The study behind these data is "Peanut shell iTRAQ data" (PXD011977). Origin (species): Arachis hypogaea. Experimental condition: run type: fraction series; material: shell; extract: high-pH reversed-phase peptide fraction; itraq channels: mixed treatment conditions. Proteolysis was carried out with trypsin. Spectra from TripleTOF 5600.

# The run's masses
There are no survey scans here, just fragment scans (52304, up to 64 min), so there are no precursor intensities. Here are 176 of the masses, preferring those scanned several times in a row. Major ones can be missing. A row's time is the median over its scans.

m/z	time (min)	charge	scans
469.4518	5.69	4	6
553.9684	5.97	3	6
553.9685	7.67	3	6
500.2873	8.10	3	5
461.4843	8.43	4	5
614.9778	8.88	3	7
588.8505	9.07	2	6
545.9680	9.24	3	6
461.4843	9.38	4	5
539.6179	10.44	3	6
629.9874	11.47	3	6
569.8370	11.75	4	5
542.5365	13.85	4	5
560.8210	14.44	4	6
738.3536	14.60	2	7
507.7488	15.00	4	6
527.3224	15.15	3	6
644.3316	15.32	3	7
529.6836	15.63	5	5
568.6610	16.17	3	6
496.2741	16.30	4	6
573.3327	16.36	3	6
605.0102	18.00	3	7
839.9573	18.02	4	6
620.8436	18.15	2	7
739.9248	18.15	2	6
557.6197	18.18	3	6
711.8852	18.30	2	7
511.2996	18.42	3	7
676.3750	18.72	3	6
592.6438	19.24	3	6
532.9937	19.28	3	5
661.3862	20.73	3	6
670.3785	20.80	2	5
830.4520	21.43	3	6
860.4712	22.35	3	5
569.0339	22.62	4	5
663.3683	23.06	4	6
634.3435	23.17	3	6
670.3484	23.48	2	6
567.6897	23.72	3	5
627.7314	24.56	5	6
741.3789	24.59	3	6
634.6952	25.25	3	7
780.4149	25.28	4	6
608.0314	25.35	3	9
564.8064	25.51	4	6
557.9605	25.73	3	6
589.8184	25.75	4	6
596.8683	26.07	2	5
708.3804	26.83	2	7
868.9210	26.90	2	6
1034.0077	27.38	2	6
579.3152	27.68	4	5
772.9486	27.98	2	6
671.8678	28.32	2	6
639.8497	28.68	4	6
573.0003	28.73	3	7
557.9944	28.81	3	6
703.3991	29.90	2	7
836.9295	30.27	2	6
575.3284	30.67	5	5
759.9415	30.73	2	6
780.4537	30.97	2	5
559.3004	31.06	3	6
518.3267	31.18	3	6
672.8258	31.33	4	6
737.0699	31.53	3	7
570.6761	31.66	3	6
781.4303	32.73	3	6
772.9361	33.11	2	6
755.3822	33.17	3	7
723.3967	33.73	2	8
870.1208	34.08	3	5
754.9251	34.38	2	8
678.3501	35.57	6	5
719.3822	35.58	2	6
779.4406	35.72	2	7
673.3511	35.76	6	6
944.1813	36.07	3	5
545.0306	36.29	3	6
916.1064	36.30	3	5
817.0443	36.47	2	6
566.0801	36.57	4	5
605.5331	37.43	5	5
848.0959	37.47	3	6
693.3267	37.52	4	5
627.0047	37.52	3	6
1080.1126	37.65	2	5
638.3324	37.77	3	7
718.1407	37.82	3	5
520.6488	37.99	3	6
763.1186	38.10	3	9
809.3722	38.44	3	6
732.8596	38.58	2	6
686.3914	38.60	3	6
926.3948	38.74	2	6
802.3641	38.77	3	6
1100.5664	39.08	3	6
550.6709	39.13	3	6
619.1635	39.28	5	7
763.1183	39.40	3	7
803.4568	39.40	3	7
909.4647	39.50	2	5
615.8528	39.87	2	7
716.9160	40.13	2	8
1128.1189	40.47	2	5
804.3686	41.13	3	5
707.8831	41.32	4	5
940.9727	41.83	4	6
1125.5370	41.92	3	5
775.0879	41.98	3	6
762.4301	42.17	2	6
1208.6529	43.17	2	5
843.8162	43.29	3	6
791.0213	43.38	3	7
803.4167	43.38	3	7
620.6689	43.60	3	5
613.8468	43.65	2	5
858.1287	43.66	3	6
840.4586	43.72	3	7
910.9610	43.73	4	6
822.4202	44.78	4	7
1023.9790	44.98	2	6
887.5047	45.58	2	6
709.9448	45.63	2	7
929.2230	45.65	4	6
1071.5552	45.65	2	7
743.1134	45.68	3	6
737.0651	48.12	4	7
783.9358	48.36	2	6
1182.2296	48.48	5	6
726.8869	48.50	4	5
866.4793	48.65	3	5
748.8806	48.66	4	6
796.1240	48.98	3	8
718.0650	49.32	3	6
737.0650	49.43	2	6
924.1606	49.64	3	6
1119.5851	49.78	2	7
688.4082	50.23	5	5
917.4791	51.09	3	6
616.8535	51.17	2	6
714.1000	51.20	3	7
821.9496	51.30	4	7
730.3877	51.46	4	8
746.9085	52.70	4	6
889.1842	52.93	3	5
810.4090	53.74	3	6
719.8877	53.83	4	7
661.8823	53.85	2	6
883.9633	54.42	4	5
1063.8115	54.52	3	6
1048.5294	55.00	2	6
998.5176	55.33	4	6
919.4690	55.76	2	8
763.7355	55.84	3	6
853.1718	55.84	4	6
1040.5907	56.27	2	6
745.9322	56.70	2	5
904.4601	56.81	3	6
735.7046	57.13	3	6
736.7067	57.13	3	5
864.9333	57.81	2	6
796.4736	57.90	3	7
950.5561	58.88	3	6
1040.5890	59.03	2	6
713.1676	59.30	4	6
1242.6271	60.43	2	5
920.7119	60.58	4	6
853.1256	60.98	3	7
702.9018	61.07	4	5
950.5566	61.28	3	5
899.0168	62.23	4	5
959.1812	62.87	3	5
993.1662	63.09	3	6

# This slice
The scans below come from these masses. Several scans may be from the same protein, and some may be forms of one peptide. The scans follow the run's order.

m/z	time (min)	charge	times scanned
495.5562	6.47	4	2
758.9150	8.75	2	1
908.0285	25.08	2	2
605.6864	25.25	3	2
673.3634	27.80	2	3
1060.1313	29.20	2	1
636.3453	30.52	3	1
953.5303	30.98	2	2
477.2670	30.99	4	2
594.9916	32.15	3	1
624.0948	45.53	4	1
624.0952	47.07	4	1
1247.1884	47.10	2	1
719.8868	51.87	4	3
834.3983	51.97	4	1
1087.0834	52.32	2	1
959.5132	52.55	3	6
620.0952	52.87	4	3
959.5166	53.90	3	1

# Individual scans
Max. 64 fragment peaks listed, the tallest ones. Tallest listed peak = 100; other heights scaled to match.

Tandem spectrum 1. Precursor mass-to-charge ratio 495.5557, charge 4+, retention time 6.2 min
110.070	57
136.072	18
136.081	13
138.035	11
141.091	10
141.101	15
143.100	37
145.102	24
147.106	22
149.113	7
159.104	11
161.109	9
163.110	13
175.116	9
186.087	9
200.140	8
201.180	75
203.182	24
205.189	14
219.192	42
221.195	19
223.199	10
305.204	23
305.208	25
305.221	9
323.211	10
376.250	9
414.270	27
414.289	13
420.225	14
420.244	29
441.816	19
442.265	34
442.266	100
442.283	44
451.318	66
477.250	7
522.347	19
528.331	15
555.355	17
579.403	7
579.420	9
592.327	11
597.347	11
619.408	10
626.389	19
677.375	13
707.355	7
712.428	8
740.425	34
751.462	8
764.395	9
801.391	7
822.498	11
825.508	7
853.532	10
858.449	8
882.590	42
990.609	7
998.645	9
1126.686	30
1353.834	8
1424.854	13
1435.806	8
Peaks accounted for: 451.318 y(1), 998.645 y(3), 528.331 y(4)(2+), 1126.686 y(5), 1353.834 y(7), 1424.854 y(8), 442.266 b(1), 555.355 b(2), 626.389 b(3), 740.425 b(4), 853.532 b(5), 414.270 a(1), 110.070 imm(H), 305.208 intact tag
Leading candidate: (itraq8)-HIANIAGN(deam)K(itraq8)K(itraq8), firm
From: phosphopyruvate hydratase (Ahy_B06g082926, A0A444YP26)

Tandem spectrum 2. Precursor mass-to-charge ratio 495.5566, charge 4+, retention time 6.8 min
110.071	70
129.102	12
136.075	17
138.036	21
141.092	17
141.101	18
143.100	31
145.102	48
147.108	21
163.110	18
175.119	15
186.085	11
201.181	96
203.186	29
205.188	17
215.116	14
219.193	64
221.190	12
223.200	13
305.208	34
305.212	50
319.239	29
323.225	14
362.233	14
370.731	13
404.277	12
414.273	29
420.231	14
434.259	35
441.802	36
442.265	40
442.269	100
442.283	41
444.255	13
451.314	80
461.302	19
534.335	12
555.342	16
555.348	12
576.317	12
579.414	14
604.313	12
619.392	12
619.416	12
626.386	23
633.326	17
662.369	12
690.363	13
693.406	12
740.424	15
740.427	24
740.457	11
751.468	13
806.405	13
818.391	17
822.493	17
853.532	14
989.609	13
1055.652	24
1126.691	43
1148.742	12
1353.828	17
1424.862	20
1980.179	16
The same precursor as scan 1. The peaks in common include scan 1's b(1), b(2), b(3), b(4), y(1), y(5), y(7) and y(8).
Peaks accounted for: 451.314 y(1), 1055.652 y(4), 1126.691 y(5), 1353.828 y(7), 1424.862 y(8), 442.269 b(1), 555.348 b(2), 626.386 b(3), 740.427 b(4), 555.342 y(5)-17(2+), 414.273 a(1), 110.071 imm(H), 305.208 intact tag
Leading candidate: (itraq8)-HIANIAGN(deam)K(itraq8)K(itraq8), good
From: phosphopyruvate hydratase (Ahy_B06g082926, A0A444YP26)

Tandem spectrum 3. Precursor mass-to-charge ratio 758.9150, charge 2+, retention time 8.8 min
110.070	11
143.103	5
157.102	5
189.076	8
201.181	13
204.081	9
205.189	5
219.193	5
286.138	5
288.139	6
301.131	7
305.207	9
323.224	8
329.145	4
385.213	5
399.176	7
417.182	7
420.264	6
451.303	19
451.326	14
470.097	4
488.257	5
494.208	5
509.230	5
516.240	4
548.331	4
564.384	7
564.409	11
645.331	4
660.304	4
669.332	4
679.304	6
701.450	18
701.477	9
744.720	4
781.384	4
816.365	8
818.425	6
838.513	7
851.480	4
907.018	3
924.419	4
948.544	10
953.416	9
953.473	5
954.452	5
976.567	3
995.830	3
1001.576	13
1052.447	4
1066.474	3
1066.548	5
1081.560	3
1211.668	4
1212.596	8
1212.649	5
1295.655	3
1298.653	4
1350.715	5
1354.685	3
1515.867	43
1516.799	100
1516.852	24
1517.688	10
Peaks accounted for: 451.326 y(1), 564.409 y(2), 701.450 y(3), 838.513 y(4), 1001.576 y(5), 288.139 b(3), 417.182 b(4), 516.240 b(5), 679.304 b(6), 816.365 b(7), 953.416 b(8), 1211.668 y(7)-18, 1212.649 y(7)-17, 399.176 b(4)-18, 286.138 int. GVE, 110.070 imm(H)
Leading candidate: MGVEVYHHLK(itraq8), firm
From: phosphopyruvate hydratase (Ahy_B06g082926, A0A444YP26)

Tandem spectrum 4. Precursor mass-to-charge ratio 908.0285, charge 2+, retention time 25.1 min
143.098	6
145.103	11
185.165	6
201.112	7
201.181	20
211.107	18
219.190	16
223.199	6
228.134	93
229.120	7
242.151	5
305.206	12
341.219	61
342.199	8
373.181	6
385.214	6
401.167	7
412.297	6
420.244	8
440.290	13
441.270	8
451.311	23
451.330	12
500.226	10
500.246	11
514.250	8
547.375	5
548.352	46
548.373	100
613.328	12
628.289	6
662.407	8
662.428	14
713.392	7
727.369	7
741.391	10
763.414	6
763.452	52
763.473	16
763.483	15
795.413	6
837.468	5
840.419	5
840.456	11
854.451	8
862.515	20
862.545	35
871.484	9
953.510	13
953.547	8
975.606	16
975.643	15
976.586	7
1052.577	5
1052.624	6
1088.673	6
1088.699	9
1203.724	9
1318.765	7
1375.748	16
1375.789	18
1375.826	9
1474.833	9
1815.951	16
Peaks accounted for: 451.311 y(1), 548.373 y(2), 662.407 y(3), 763.452 y(4), 862.515 y(5), 975.606 y(6), 1088.699 y(7), 1203.724 y(8), 1318.765 y(9), 1375.789 y(10), 1474.833 y(11), 228.134 b(2), 341.219 b(3), 440.290 b(4), 727.369 b(7), 840.456 b(8), 953.547 b(9), 211.107 b(2)-17, 229.120 int. DL, 242.151 int. QI, 401.167 int. GDDL, 441.270 int. DLLV
Leading candidate: VQIVGDDLLVTNPK(itraq8), firm
From: phosphopyruvate hydratase (Ahy_B06g082926, A0A444YP26)

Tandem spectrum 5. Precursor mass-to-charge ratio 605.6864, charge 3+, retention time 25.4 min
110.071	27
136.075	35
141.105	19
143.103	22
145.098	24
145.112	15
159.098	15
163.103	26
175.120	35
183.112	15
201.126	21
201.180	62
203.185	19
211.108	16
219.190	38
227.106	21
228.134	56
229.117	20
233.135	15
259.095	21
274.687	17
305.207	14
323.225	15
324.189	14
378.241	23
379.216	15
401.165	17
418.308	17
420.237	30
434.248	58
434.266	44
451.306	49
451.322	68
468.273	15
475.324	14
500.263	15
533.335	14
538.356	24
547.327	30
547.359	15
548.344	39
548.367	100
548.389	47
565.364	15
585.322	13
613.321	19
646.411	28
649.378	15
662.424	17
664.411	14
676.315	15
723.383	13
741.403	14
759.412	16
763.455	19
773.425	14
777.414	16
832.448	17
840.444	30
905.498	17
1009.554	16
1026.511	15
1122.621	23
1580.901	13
The same neutral mass as scan 4, at another charge and at about the same time. Recurring here: that scan's b(2), b(8), y(1), y(2) and y(4).
Peaks accounted for: 451.322 y(1), 548.367 y(2), 274.687 y(2)(2+), 662.424 y(3), 763.455 y(4), 228.134 b(2), 840.444 b(8), 211.108 b(2)-17, 324.189 b(3)-17, 401.165 int. GDDL
Leading candidate: VQIVGDDLLVTNPK(itraq8), fair
From: phosphopyruvate hydratase (Ahy_B06g082926, A0A444YP26), if the peptide is right

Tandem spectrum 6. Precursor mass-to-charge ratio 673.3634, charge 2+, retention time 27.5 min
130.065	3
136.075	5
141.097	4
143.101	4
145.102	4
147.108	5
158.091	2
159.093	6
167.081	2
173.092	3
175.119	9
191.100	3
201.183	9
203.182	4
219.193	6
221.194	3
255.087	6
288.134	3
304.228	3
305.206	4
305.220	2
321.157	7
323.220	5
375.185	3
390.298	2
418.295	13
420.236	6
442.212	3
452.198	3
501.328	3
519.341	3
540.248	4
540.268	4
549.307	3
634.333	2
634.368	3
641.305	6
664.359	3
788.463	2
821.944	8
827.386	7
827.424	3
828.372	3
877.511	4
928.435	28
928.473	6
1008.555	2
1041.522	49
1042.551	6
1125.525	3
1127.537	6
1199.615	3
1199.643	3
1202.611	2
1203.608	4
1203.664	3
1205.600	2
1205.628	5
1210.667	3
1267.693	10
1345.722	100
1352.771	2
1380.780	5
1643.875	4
Peaks accounted for: 175.119 y(1), 540.268 y(4), 641.305 y(5), 321.157 y(5)(2+), 827.386 y(6), 928.435 y(7), 418.295 b(1), 519.341 b(2), 877.511 b(5), 1008.555 b(6), 158.091 y(1)-17, 452.198 y(3)-17, 501.328 b(2)-18, 788.463 b(4)-18, 390.298 a(1), 664.359 precursor-18(2+), 1345.722 precursor, 136.075 imm(Y), 159.093 imm(W)
Leading candidate: (itraq8)-LTWTAMYR, firm
From: Large ribosomal subunit protein eL24 (Ahy_A06g028332, A0A445CQX6)

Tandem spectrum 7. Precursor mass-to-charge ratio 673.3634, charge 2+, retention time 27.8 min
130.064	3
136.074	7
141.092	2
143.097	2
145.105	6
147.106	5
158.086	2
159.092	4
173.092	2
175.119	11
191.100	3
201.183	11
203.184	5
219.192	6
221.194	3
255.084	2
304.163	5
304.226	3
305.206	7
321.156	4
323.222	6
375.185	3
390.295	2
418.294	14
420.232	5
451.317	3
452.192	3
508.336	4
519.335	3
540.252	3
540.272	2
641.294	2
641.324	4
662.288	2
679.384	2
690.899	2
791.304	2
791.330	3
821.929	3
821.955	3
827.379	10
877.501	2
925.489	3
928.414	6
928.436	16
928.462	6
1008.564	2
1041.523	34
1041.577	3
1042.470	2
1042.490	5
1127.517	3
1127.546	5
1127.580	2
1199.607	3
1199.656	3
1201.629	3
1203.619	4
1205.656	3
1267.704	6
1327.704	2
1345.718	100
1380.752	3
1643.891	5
Same precursor as scan 6 and at about the same time. Recurring here: scan 6's b(2), b(5), b(6), y(1), y(5), y(5)(2+), y(6) and y(7).
Peaks accounted for: 175.119 y(1), 540.252 y(4), 641.294 y(5), 321.156 y(5)(2+), 827.379 y(6), 928.436 y(7), 418.294 b(1), 519.335 b(2), 877.501 b(5), 1008.564 b(6), 452.192 y(3)-17, 390.295 a(1), 1345.718 precursor, 136.074 imm(Y), 159.092 imm(W)
Leading candidate: (itraq8)-LTWTAMYR, firm
From: Large ribosomal subunit protein eL24 (Ahy_A06g028332, A0A445CQX6)

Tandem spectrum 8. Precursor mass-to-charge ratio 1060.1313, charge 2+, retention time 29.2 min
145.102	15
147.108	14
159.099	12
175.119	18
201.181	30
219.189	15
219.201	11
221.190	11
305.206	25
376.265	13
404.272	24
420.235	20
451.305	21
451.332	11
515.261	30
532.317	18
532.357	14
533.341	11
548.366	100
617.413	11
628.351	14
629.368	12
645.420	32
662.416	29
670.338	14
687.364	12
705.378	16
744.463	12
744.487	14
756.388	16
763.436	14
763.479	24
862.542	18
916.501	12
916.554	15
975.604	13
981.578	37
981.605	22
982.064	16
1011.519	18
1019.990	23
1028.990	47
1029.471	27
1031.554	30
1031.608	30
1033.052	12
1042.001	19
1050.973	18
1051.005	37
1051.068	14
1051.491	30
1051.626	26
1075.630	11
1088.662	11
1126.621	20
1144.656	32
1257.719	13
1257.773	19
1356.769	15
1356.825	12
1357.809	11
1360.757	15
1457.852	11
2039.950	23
Compared with scan 4, this peptide measures about 304.21 Da heavier. The peaks in common include that scan's y(2), y(3) and y(6). Shifted by that mass: that scan's b(3) to 645.420, b(4) to 744.487, b(7) to 1031.554, b(8) to 1144.656.
Peaks accounted for: 548.366 y(2), 662.416 y(3), 862.542 y(5), 975.604 y(6), 645.420 b(3), 744.487 b(4), 916.554 b(6), 1031.554 b(7), 1144.656 b(8), 1257.719 b(9), 1356.825 b(10), 1457.852 b(11), 1126.621 b(8)-18, 1051.626 precursor-17(2+)
Leading candidate: (itraq8)-VQIVGDDLLVTNPK(itraq8), firm
From: phosphopyruvate hydratase (Ahy_B06g082926, A0A444YP26)

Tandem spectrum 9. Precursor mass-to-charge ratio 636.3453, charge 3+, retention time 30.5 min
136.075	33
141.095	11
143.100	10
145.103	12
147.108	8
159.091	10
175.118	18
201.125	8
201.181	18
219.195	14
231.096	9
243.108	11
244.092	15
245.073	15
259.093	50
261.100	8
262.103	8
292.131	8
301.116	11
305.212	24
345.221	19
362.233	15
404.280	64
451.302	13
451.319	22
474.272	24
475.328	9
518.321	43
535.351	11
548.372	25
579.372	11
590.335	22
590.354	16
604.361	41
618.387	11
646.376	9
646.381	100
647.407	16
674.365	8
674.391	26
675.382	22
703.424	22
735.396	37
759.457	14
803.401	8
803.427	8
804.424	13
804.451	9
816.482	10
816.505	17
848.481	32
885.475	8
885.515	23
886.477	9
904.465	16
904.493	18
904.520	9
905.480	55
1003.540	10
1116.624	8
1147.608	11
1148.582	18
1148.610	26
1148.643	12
Peaks accounted for: 175.118 y(1), 345.221 y(3), 474.272 y(4), 674.391 y(6), 803.427 y(7), 904.465 y(8), 1003.540 y(9), 1147.608 y(11), 404.280 b(1), 518.321 b(2), 646.381 b(3), 759.457 b(4), 816.482 b(5), 885.515 b(6)-18, 886.477 b(6)-17, 618.387 a(3), 305.212 intact tag, 804.424 y(7) M+1, 1148.610 y(11) M+1
Leading candidate: (itraq8)-VNQIGSVTESIEAVR via the M+1 peak, tentative
From: phosphopyruvate hydratase (Ahy_B06g082926, A0A444YP26), if the peptide is right

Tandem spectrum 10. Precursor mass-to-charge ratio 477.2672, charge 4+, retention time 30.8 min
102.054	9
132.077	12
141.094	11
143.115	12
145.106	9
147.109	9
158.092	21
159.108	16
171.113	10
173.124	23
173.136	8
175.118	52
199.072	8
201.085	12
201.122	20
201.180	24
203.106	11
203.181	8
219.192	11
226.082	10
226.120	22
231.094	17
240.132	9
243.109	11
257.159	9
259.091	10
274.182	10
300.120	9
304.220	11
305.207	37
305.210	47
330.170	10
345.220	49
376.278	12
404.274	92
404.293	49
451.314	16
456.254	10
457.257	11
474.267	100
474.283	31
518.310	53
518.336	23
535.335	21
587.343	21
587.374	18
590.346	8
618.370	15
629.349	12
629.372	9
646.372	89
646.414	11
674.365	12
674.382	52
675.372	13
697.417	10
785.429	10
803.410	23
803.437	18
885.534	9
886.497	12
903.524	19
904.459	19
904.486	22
Peaks accounted for: 175.118 y(1), 274.182 y(2), 345.220 y(3), 474.267 y(4), 587.343 y(5), 674.382 y(6), 803.437 y(7), 904.486 y(8), 404.274 b(1), 518.310 b(2), 646.372 b(3), 903.524 b(6), 158.092 y(1)-17, 257.159 y(2)-17, 456.254 y(4)-18, 785.429 y(7)-18, 629.349 b(3)-17, 886.497 b(6)-17, 376.278 a(1), 171.113 int. IG, 201.085 int. EA, 201.122 int. VT, 231.094 int. TE, 243.109 int. NQ, 102.054 imm(E), 305.210 intact tag
Leading candidate: (itraq8)-VNQIGSVTESIEAVR, firm
From: phosphopyruvate hydratase (Ahy_B06g082926, A0A444YP26)

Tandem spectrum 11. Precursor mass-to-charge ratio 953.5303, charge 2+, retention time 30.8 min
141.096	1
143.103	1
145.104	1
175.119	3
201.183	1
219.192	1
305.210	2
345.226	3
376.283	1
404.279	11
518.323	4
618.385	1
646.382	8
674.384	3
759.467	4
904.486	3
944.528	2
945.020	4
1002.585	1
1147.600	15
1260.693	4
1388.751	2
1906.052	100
The same neutral mass as scan 10, at another charge and at about the same time. Recurring here: that scan's b(1), b(2), b(3), y(1), y(3), y(6) and y(8).
Peaks accounted for: 175.119 y(1), 345.226 y(3), 674.384 y(6), 904.486 y(8), 1147.600 y(11), 1260.693 y(12), 1388.751 y(13), 404.279 b(1), 518.323 b(2), 646.382 b(3), 759.467 b(4), 1002.585 b(7), 376.283 a(1), 618.385 a(3), 944.528 precursor-18(2+), 945.020 precursor-17(2+), 1906.052 precursor, 305.210 intact tag
Leading candidate: (itraq8)-VNQIGSVTESIEAVR, firm
From: phosphopyruvate hydratase (Ahy_B06g082926, A0A444YP26)

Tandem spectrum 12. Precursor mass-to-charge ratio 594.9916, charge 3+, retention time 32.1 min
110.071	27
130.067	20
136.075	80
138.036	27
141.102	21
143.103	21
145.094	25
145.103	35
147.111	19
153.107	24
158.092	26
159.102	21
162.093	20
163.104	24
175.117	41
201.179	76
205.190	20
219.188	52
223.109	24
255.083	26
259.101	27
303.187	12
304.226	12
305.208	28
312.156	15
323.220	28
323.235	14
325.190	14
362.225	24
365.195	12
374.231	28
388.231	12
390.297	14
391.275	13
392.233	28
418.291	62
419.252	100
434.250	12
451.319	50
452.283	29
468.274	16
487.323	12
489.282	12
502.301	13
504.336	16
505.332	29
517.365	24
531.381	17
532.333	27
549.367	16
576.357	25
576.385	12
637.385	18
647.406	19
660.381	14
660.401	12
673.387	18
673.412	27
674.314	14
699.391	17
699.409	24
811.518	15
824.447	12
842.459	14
Peaks accounted for: no assignments
Leading candidate: unassigned

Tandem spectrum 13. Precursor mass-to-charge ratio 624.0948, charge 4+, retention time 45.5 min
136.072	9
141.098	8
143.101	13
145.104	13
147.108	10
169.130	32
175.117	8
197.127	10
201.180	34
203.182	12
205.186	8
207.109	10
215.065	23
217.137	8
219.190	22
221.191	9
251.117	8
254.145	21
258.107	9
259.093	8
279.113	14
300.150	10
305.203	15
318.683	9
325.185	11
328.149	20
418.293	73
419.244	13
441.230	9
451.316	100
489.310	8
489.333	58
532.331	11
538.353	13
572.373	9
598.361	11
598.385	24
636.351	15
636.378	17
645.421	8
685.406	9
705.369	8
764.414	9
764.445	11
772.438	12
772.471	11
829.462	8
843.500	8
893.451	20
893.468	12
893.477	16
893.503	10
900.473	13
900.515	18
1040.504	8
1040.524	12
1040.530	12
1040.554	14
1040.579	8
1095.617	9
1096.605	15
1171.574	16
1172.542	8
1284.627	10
Peaks accounted for: 451.316 y(1), 598.385 y(2), 685.406 y(3), 772.438 y(4), 843.500 y(5), 900.515 y(6), 418.293 b(1), 489.333 b(2), 636.378 b(3), 764.414 b(4), 893.468 b(5), 1040.530 b(6), 1171.574 b(7), 325.185 int. PVGA
Leading candidate: (itraq8)-LAM(ox)QEFMILPVGASSFK(itraq8), firm
From: phosphopyruvate hydratase (Ahy_B06g082926, A0A444YP26)

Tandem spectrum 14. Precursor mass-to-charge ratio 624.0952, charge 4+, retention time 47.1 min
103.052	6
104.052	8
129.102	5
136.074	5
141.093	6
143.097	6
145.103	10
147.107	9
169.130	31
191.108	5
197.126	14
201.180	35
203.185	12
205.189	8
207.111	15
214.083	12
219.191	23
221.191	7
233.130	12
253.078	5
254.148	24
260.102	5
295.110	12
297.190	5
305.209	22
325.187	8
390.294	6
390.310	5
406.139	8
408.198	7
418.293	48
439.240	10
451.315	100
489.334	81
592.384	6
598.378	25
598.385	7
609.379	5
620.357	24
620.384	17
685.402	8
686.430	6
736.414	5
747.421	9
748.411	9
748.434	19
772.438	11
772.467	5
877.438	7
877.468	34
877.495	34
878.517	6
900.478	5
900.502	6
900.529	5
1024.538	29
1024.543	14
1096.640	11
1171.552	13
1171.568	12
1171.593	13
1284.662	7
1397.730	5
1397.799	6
Same precursor as scan 13, but 2 min later. A modification may sit on another residue here, which would move the fragments between the two sites. Shared peaks include that scan's b(1), b(2), b(7), y(1), y(2), y(4) and y(6).
Peaks accounted for: 451.315 y(1), 598.385 y(2), 772.438 y(4), 900.502 y(6), 1096.640 y(8), 418.293 b(1), 489.334 b(2), 620.384 b(3), 748.434 b(4), 877.468 b(5), 1024.543 b(6), 1171.568 b(7), 1284.662 b(8), 1397.730 b(9), 592.384 a(3), 197.126 int. PV, 254.148 int. PVG, 295.110 int. FM(ox), 325.187 int. PVGA, 104.052 imm(M), 305.209 intact tag
Leading candidate: (itraq8)-LAMQEFM(ox)ILPVGASSFK(itraq8), firm
From: phosphopyruvate hydratase (Ahy_B06g082926, A0A444YP26)

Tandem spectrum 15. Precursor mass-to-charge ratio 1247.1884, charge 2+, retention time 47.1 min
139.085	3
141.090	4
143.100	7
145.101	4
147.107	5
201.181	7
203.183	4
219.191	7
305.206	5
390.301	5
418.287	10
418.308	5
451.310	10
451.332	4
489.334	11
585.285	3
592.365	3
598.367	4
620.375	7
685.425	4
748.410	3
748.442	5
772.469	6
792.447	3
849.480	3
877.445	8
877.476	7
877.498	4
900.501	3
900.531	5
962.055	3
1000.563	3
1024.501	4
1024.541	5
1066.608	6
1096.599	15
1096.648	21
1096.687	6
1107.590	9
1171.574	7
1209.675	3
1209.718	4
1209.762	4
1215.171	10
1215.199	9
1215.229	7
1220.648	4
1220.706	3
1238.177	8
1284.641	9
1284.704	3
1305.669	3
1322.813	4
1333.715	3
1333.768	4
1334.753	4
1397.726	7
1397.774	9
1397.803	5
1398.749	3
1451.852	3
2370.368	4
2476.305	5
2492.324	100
The same neutral mass as scan 14, at another charge and at about the same time. Shared peaks include that scan's b(5), b(6), b(7), b(8), b(9), y(1), y(6) and y(8).
Peaks accounted for: 451.310 y(1), 685.425 y(3), 900.501 y(6), 1096.648 y(8), 1209.718 y(9), 1322.813 y(10), 489.334 b(2), 620.375 b(3), 748.442 b(4), 877.476 b(5), 1024.541 b(6), 1171.574 b(7), 1284.641 b(8), 1397.726 b(9), 1451.852 y(11)-18, 390.301 a(1), 849.480 a(5), 1238.177 precursor-18(2+)
Leading candidate: (itraq8)-LAMQEFM(ox)ILPVGASSFK(itraq8), firm
From: phosphopyruvate hydratase (Ahy_B06g082926, A0A444YP26)

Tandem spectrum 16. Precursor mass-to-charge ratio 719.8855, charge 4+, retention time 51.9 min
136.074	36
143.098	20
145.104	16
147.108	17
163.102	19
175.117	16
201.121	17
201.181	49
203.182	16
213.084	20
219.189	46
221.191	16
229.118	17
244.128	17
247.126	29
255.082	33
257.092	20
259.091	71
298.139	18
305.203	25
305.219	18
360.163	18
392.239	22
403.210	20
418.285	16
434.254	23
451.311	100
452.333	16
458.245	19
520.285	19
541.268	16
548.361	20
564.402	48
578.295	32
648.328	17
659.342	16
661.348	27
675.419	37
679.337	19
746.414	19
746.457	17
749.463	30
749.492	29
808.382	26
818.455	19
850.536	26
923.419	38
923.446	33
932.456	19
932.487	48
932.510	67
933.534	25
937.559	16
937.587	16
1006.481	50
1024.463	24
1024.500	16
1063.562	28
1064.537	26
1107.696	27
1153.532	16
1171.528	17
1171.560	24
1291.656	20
Peaks accounted for: 451.311 y(1), 564.402 y(2), 749.492 y(4), 850.536 y(5), 937.559 y(6), 392.239 b(1), 578.295 b(3), 808.382 b(5), 923.419 b(6), 1024.463 b(7), 1171.528 b(8), 675.419 y(3)-17, 661.348 b(4)-18, 1006.481 b(7)-18, 1153.532 b(8)-18, 244.128 int. SVG
Leading candidate: (itraq8)-SGETEDTFIADLSVGLSTGQIK(itraq8), good
From: a variant or close relative of phosphopyruvate hydratase (Ahy_B06g082926, A0A444YP26)

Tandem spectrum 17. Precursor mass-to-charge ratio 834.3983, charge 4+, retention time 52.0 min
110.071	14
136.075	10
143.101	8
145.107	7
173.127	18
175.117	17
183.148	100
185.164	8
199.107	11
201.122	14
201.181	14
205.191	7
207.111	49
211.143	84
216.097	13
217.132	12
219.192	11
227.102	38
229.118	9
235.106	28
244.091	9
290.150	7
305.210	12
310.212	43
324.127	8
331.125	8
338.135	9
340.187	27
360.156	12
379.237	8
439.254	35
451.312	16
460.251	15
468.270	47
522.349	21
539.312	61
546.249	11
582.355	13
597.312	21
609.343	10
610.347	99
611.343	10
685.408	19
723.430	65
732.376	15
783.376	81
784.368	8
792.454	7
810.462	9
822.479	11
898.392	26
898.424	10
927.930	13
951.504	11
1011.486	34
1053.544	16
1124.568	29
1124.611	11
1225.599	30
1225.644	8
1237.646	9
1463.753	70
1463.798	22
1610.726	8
Peaks accounted for: 451.312 y(1), 522.349 y(2), 685.408 y(3), 822.479 y(4), 951.504 y(5), 1610.726 y(10), 927.930 y(12)(2+), 235.106 b(2), 546.249 b(5)-18, 207.111 a(2), 110.071 imm(H), 136.075 imm(Y), 305.210 intact tag
Leading candidate: SFVTEYPIVSIEDPFDQDDWEHYAK(itraq8), good
From: phosphopyruvate hydratase (Ahy_B06g082926, A0A444YP26)

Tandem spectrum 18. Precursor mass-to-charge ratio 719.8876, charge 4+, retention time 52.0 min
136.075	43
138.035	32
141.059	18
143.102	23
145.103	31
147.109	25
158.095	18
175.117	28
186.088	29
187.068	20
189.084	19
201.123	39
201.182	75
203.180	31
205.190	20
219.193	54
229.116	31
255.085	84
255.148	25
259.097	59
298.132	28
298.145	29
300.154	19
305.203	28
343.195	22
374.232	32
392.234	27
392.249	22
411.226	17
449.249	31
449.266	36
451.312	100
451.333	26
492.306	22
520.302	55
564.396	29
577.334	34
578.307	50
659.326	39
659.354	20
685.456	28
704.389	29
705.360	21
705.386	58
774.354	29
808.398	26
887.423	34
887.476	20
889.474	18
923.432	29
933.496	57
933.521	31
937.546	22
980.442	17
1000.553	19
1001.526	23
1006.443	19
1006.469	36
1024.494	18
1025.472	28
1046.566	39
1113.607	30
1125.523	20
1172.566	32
The same precursor as scan 16 and at about the same time. Recurring here: that scan's b(1), b(3), b(5), b(6), y(1), y(2) and y(6).
Peaks accounted for: 451.312 y(1), 564.396 y(2), 937.546 y(6), 392.249 b(1), 449.266 b(2), 578.307 b(3), 808.398 b(5), 923.432 b(6), 1006.469 b(7)-18
Leading candidate: (itraq8)-SGETEDTFIADLSVGLSTGQIK(itraq8), good
From: a variant or close relative of phosphopyruvate hydratase (Ahy_B06g082926, A0A444YP26)

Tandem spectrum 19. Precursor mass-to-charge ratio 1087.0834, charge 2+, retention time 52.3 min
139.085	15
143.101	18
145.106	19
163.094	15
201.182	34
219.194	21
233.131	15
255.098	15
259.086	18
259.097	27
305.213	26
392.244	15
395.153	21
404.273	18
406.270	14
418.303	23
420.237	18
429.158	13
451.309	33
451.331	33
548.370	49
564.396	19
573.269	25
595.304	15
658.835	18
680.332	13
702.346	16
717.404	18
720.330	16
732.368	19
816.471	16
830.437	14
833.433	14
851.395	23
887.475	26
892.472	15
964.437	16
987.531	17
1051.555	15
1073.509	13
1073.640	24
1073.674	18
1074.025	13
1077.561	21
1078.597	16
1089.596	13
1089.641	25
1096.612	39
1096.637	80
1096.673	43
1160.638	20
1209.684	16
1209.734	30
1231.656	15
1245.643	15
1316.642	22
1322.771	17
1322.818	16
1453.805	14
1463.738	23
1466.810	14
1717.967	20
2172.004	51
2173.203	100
Relative to scan 13, this peptide measures about 320.20 Da lighter. Moved by the same mass: that scan's b(5) to 573.269, b(6) to 720.330, b(7) to 851.395.
Peaks accounted for: 451.331 y(1), 1096.637 y(8), 1209.734 y(9), 1322.818 y(10), 573.269 b(5), 720.330 b(6), 851.395 b(7), 1077.561 b(9), 702.346 b(6)-18, 1078.597 precursor-17(2+), 2173.203 precursor
Leading candidate: LAMQEFMILPVGASSFK(itraq8), fair
From: phosphopyruvate hydratase (Ahy_B06g082926, A0A444YP26), if the peptide is right

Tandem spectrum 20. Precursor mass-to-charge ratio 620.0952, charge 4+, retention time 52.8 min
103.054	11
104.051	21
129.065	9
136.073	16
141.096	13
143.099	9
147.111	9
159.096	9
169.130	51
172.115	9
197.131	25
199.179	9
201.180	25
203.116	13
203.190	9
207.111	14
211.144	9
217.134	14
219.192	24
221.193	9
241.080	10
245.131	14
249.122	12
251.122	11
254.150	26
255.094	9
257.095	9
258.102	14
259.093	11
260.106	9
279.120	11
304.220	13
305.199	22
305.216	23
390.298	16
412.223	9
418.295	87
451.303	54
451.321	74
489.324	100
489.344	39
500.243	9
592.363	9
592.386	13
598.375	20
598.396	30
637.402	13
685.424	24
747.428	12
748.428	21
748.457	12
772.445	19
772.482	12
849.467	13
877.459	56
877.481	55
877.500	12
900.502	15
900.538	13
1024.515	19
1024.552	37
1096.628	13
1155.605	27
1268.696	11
Compared with scan 13, the neutral mass is about 16.00 Da lighter. The peaks in common include that scan's b(1), b(2), y(1), y(2), y(4) and y(6). Shifted by that mass: scan 13's b(4) to 748.428, b(5) to 877.481, b(6) to 1024.552.
Peaks accounted for: 451.321 y(1), 598.396 y(2), 685.424 y(3), 772.445 y(4), 900.502 y(6), 1096.628 y(8), 418.295 b(1), 489.324 b(2), 748.428 b(4), 877.481 b(5), 1024.552 b(6), 1155.605 b(7), 390.298 a(1), 592.386 a(3), 129.065 int. GA, 211.144 int. LP, 245.131 int. MI, 254.150 int. PVG, 260.106 int. MQ, 104.051 imm(M)
Leading candidate: (itraq8)-LAMQEFMILPVGASSFK(itraq8), firm
From: phosphopyruvate hydratase (Ahy_B06g082926, A0A444YP26)

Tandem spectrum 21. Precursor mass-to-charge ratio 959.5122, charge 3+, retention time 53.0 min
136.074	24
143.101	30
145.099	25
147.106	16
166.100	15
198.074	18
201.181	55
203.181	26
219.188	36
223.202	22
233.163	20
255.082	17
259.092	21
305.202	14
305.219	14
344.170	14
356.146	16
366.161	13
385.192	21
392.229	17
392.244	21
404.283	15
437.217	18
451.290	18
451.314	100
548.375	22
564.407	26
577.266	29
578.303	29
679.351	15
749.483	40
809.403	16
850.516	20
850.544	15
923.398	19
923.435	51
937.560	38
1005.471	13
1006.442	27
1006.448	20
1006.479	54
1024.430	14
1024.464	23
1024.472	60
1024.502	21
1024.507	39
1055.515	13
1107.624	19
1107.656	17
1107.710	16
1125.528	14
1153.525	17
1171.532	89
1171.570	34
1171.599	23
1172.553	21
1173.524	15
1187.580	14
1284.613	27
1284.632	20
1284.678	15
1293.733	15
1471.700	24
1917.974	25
Same neutral mass as scan 16, at another charge. The peaks in common include that scan's b(3), b(6), b(7), b(8), y(1), y(2), y(4) and y(6).
Peaks accounted for: 451.314 y(1), 564.407 y(2), 749.483 y(4), 850.516 y(5), 937.560 y(6), 1107.656 y(8), 392.244 b(1), 578.303 b(3), 679.351 b(4), 923.435 b(6), 1024.472 b(7), 1171.532 b(8), 1284.632 b(9), 1006.448 b(7)-18, 1153.525 b(8)-18
Leading candidate: (itraq8)-SGETEDTFIADLSVGLSTGQIK(itraq8), firm
From: a variant or close relative of phosphopyruvate hydratase (Ahy_B06g082926, A0A444YP26)

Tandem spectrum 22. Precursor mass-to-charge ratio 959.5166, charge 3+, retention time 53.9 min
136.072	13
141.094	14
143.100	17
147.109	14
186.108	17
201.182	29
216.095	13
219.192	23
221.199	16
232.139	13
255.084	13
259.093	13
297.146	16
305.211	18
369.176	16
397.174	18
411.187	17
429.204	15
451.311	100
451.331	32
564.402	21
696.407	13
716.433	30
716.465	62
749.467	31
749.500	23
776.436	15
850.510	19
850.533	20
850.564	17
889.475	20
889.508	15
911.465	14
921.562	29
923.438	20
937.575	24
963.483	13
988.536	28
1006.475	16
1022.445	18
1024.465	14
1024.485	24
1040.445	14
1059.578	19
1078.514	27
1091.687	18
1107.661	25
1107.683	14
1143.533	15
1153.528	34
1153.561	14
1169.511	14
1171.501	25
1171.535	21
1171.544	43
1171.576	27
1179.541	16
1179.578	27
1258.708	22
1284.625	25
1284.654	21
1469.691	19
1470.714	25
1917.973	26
The same neutral mass as scan 18, at another charge, but 2 min later. Shared peaks include scan 18's b(6), y(1) and y(2).
Peaks accounted for: 451.311 y(1), 564.402 y(2), 749.467 y(4), 850.533 y(5), 937.575 y(6), 1107.661 y(8), 923.438 b(6), 1024.465 b(7), 1171.544 b(8), 1284.625 b(9), 1470.714 b(11), 1006.475 b(7)-18, 1153.528 b(8)-18, 305.211 intact tag
Leading candidate: (itraq8)-SGETEDTFIADLSVGLSTGQIK(itraq8), firm
From: a variant or close relative of phosphopyruvate hydratase (Ahy_B06g082926, A0A444YP26)

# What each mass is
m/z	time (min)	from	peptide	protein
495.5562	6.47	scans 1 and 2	(itraq8)-HIANIAGN(deam)K(itraq8)K(itraq8)	phosphopyruvate hydratase (A0A444YP26)
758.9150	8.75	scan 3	MGVEVYHHLK(itraq8)	phosphopyruvate hydratase (A0A444YP26)
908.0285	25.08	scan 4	VQIVGDDLLVTNPK(itraq8)	phosphopyruvate hydratase (A0A444YP26)
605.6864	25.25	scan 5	VQIVGDDLLVTNPK(itraq8) (uncertain)	phosphopyruvate hydratase (A0A444YP26), if the peptide is right
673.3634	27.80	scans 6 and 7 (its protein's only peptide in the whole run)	(itraq8)-LTWTAMYR	Large ribosomal subunit protein eL24 (A0A445CQX6) (rests on one peptide)
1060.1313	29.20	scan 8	(itraq8)-VQIVGDDLLVTNPK(itraq8)	phosphopyruvate hydratase (A0A444YP26)
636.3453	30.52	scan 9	(itraq8)-VNQIGSVTESIEAVR via the M+1 peak (uncertain)	phosphopyruvate hydratase (A0A444YP26), if the peptide is right
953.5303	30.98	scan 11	(itraq8)-VNQIGSVTESIEAVR	phosphopyruvate hydratase (A0A444YP26)
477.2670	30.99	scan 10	(itraq8)-VNQIGSVTESIEAVR	phosphopyruvate hydratase (A0A444YP26)
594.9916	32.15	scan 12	unassigned	-
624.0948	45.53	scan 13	(itraq8)-LAM(ox)QEFMILPVGASSFK(itraq8)	phosphopyruvate hydratase (A0A444YP26)
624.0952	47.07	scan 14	(itraq8)-LAMQEFM(ox)ILPVGASSFK(itraq8)	phosphopyruvate hydratase (A0A444YP26)
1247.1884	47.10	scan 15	(itraq8)-LAMQEFM(ox)ILPVGASSFK(itraq8)	phosphopyruvate hydratase (A0A444YP26)
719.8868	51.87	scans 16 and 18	(itraq8)-SGETEDTFIADLSVGLSTGQIK(itraq8)	a variant or close relative of phosphopyruvate hydratase (A0A444YP26)
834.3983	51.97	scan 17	SFVTEYPIVSIEDPFDQDDWEHYAK(itraq8)	phosphopyruvate hydratase (A0A444YP26)
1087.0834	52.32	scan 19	LAMQEFMILPVGASSFK(itraq8) (uncertain)	phosphopyruvate hydratase (A0A444YP26), if the peptide is right
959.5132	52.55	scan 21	(itraq8)-SGETEDTFIADLSVGLSTGQIK(itraq8)	a variant or close relative of phosphopyruvate hydratase (A0A444YP26)
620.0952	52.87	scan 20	(itraq8)-LAMQEFMILPVGASSFK(itraq8)	phosphopyruvate hydratase (A0A444YP26)
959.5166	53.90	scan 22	(itraq8)-SGETEDTFIADLSVGLSTGQIK(itraq8)	a variant or close relative of phosphopyruvate hydratase (A0A444YP26)

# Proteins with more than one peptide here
- Scans 1, 2, 3, 4, 8, 10, 11, 13, 14, 15, 16, 17, 18, 20, 21 and 22: 7 peptides of phosphopyruvate hydratase (Ahy_B06g082926, A0A444YP26) or of its close relatives. Scans 5, 9 and 19 may belong here too.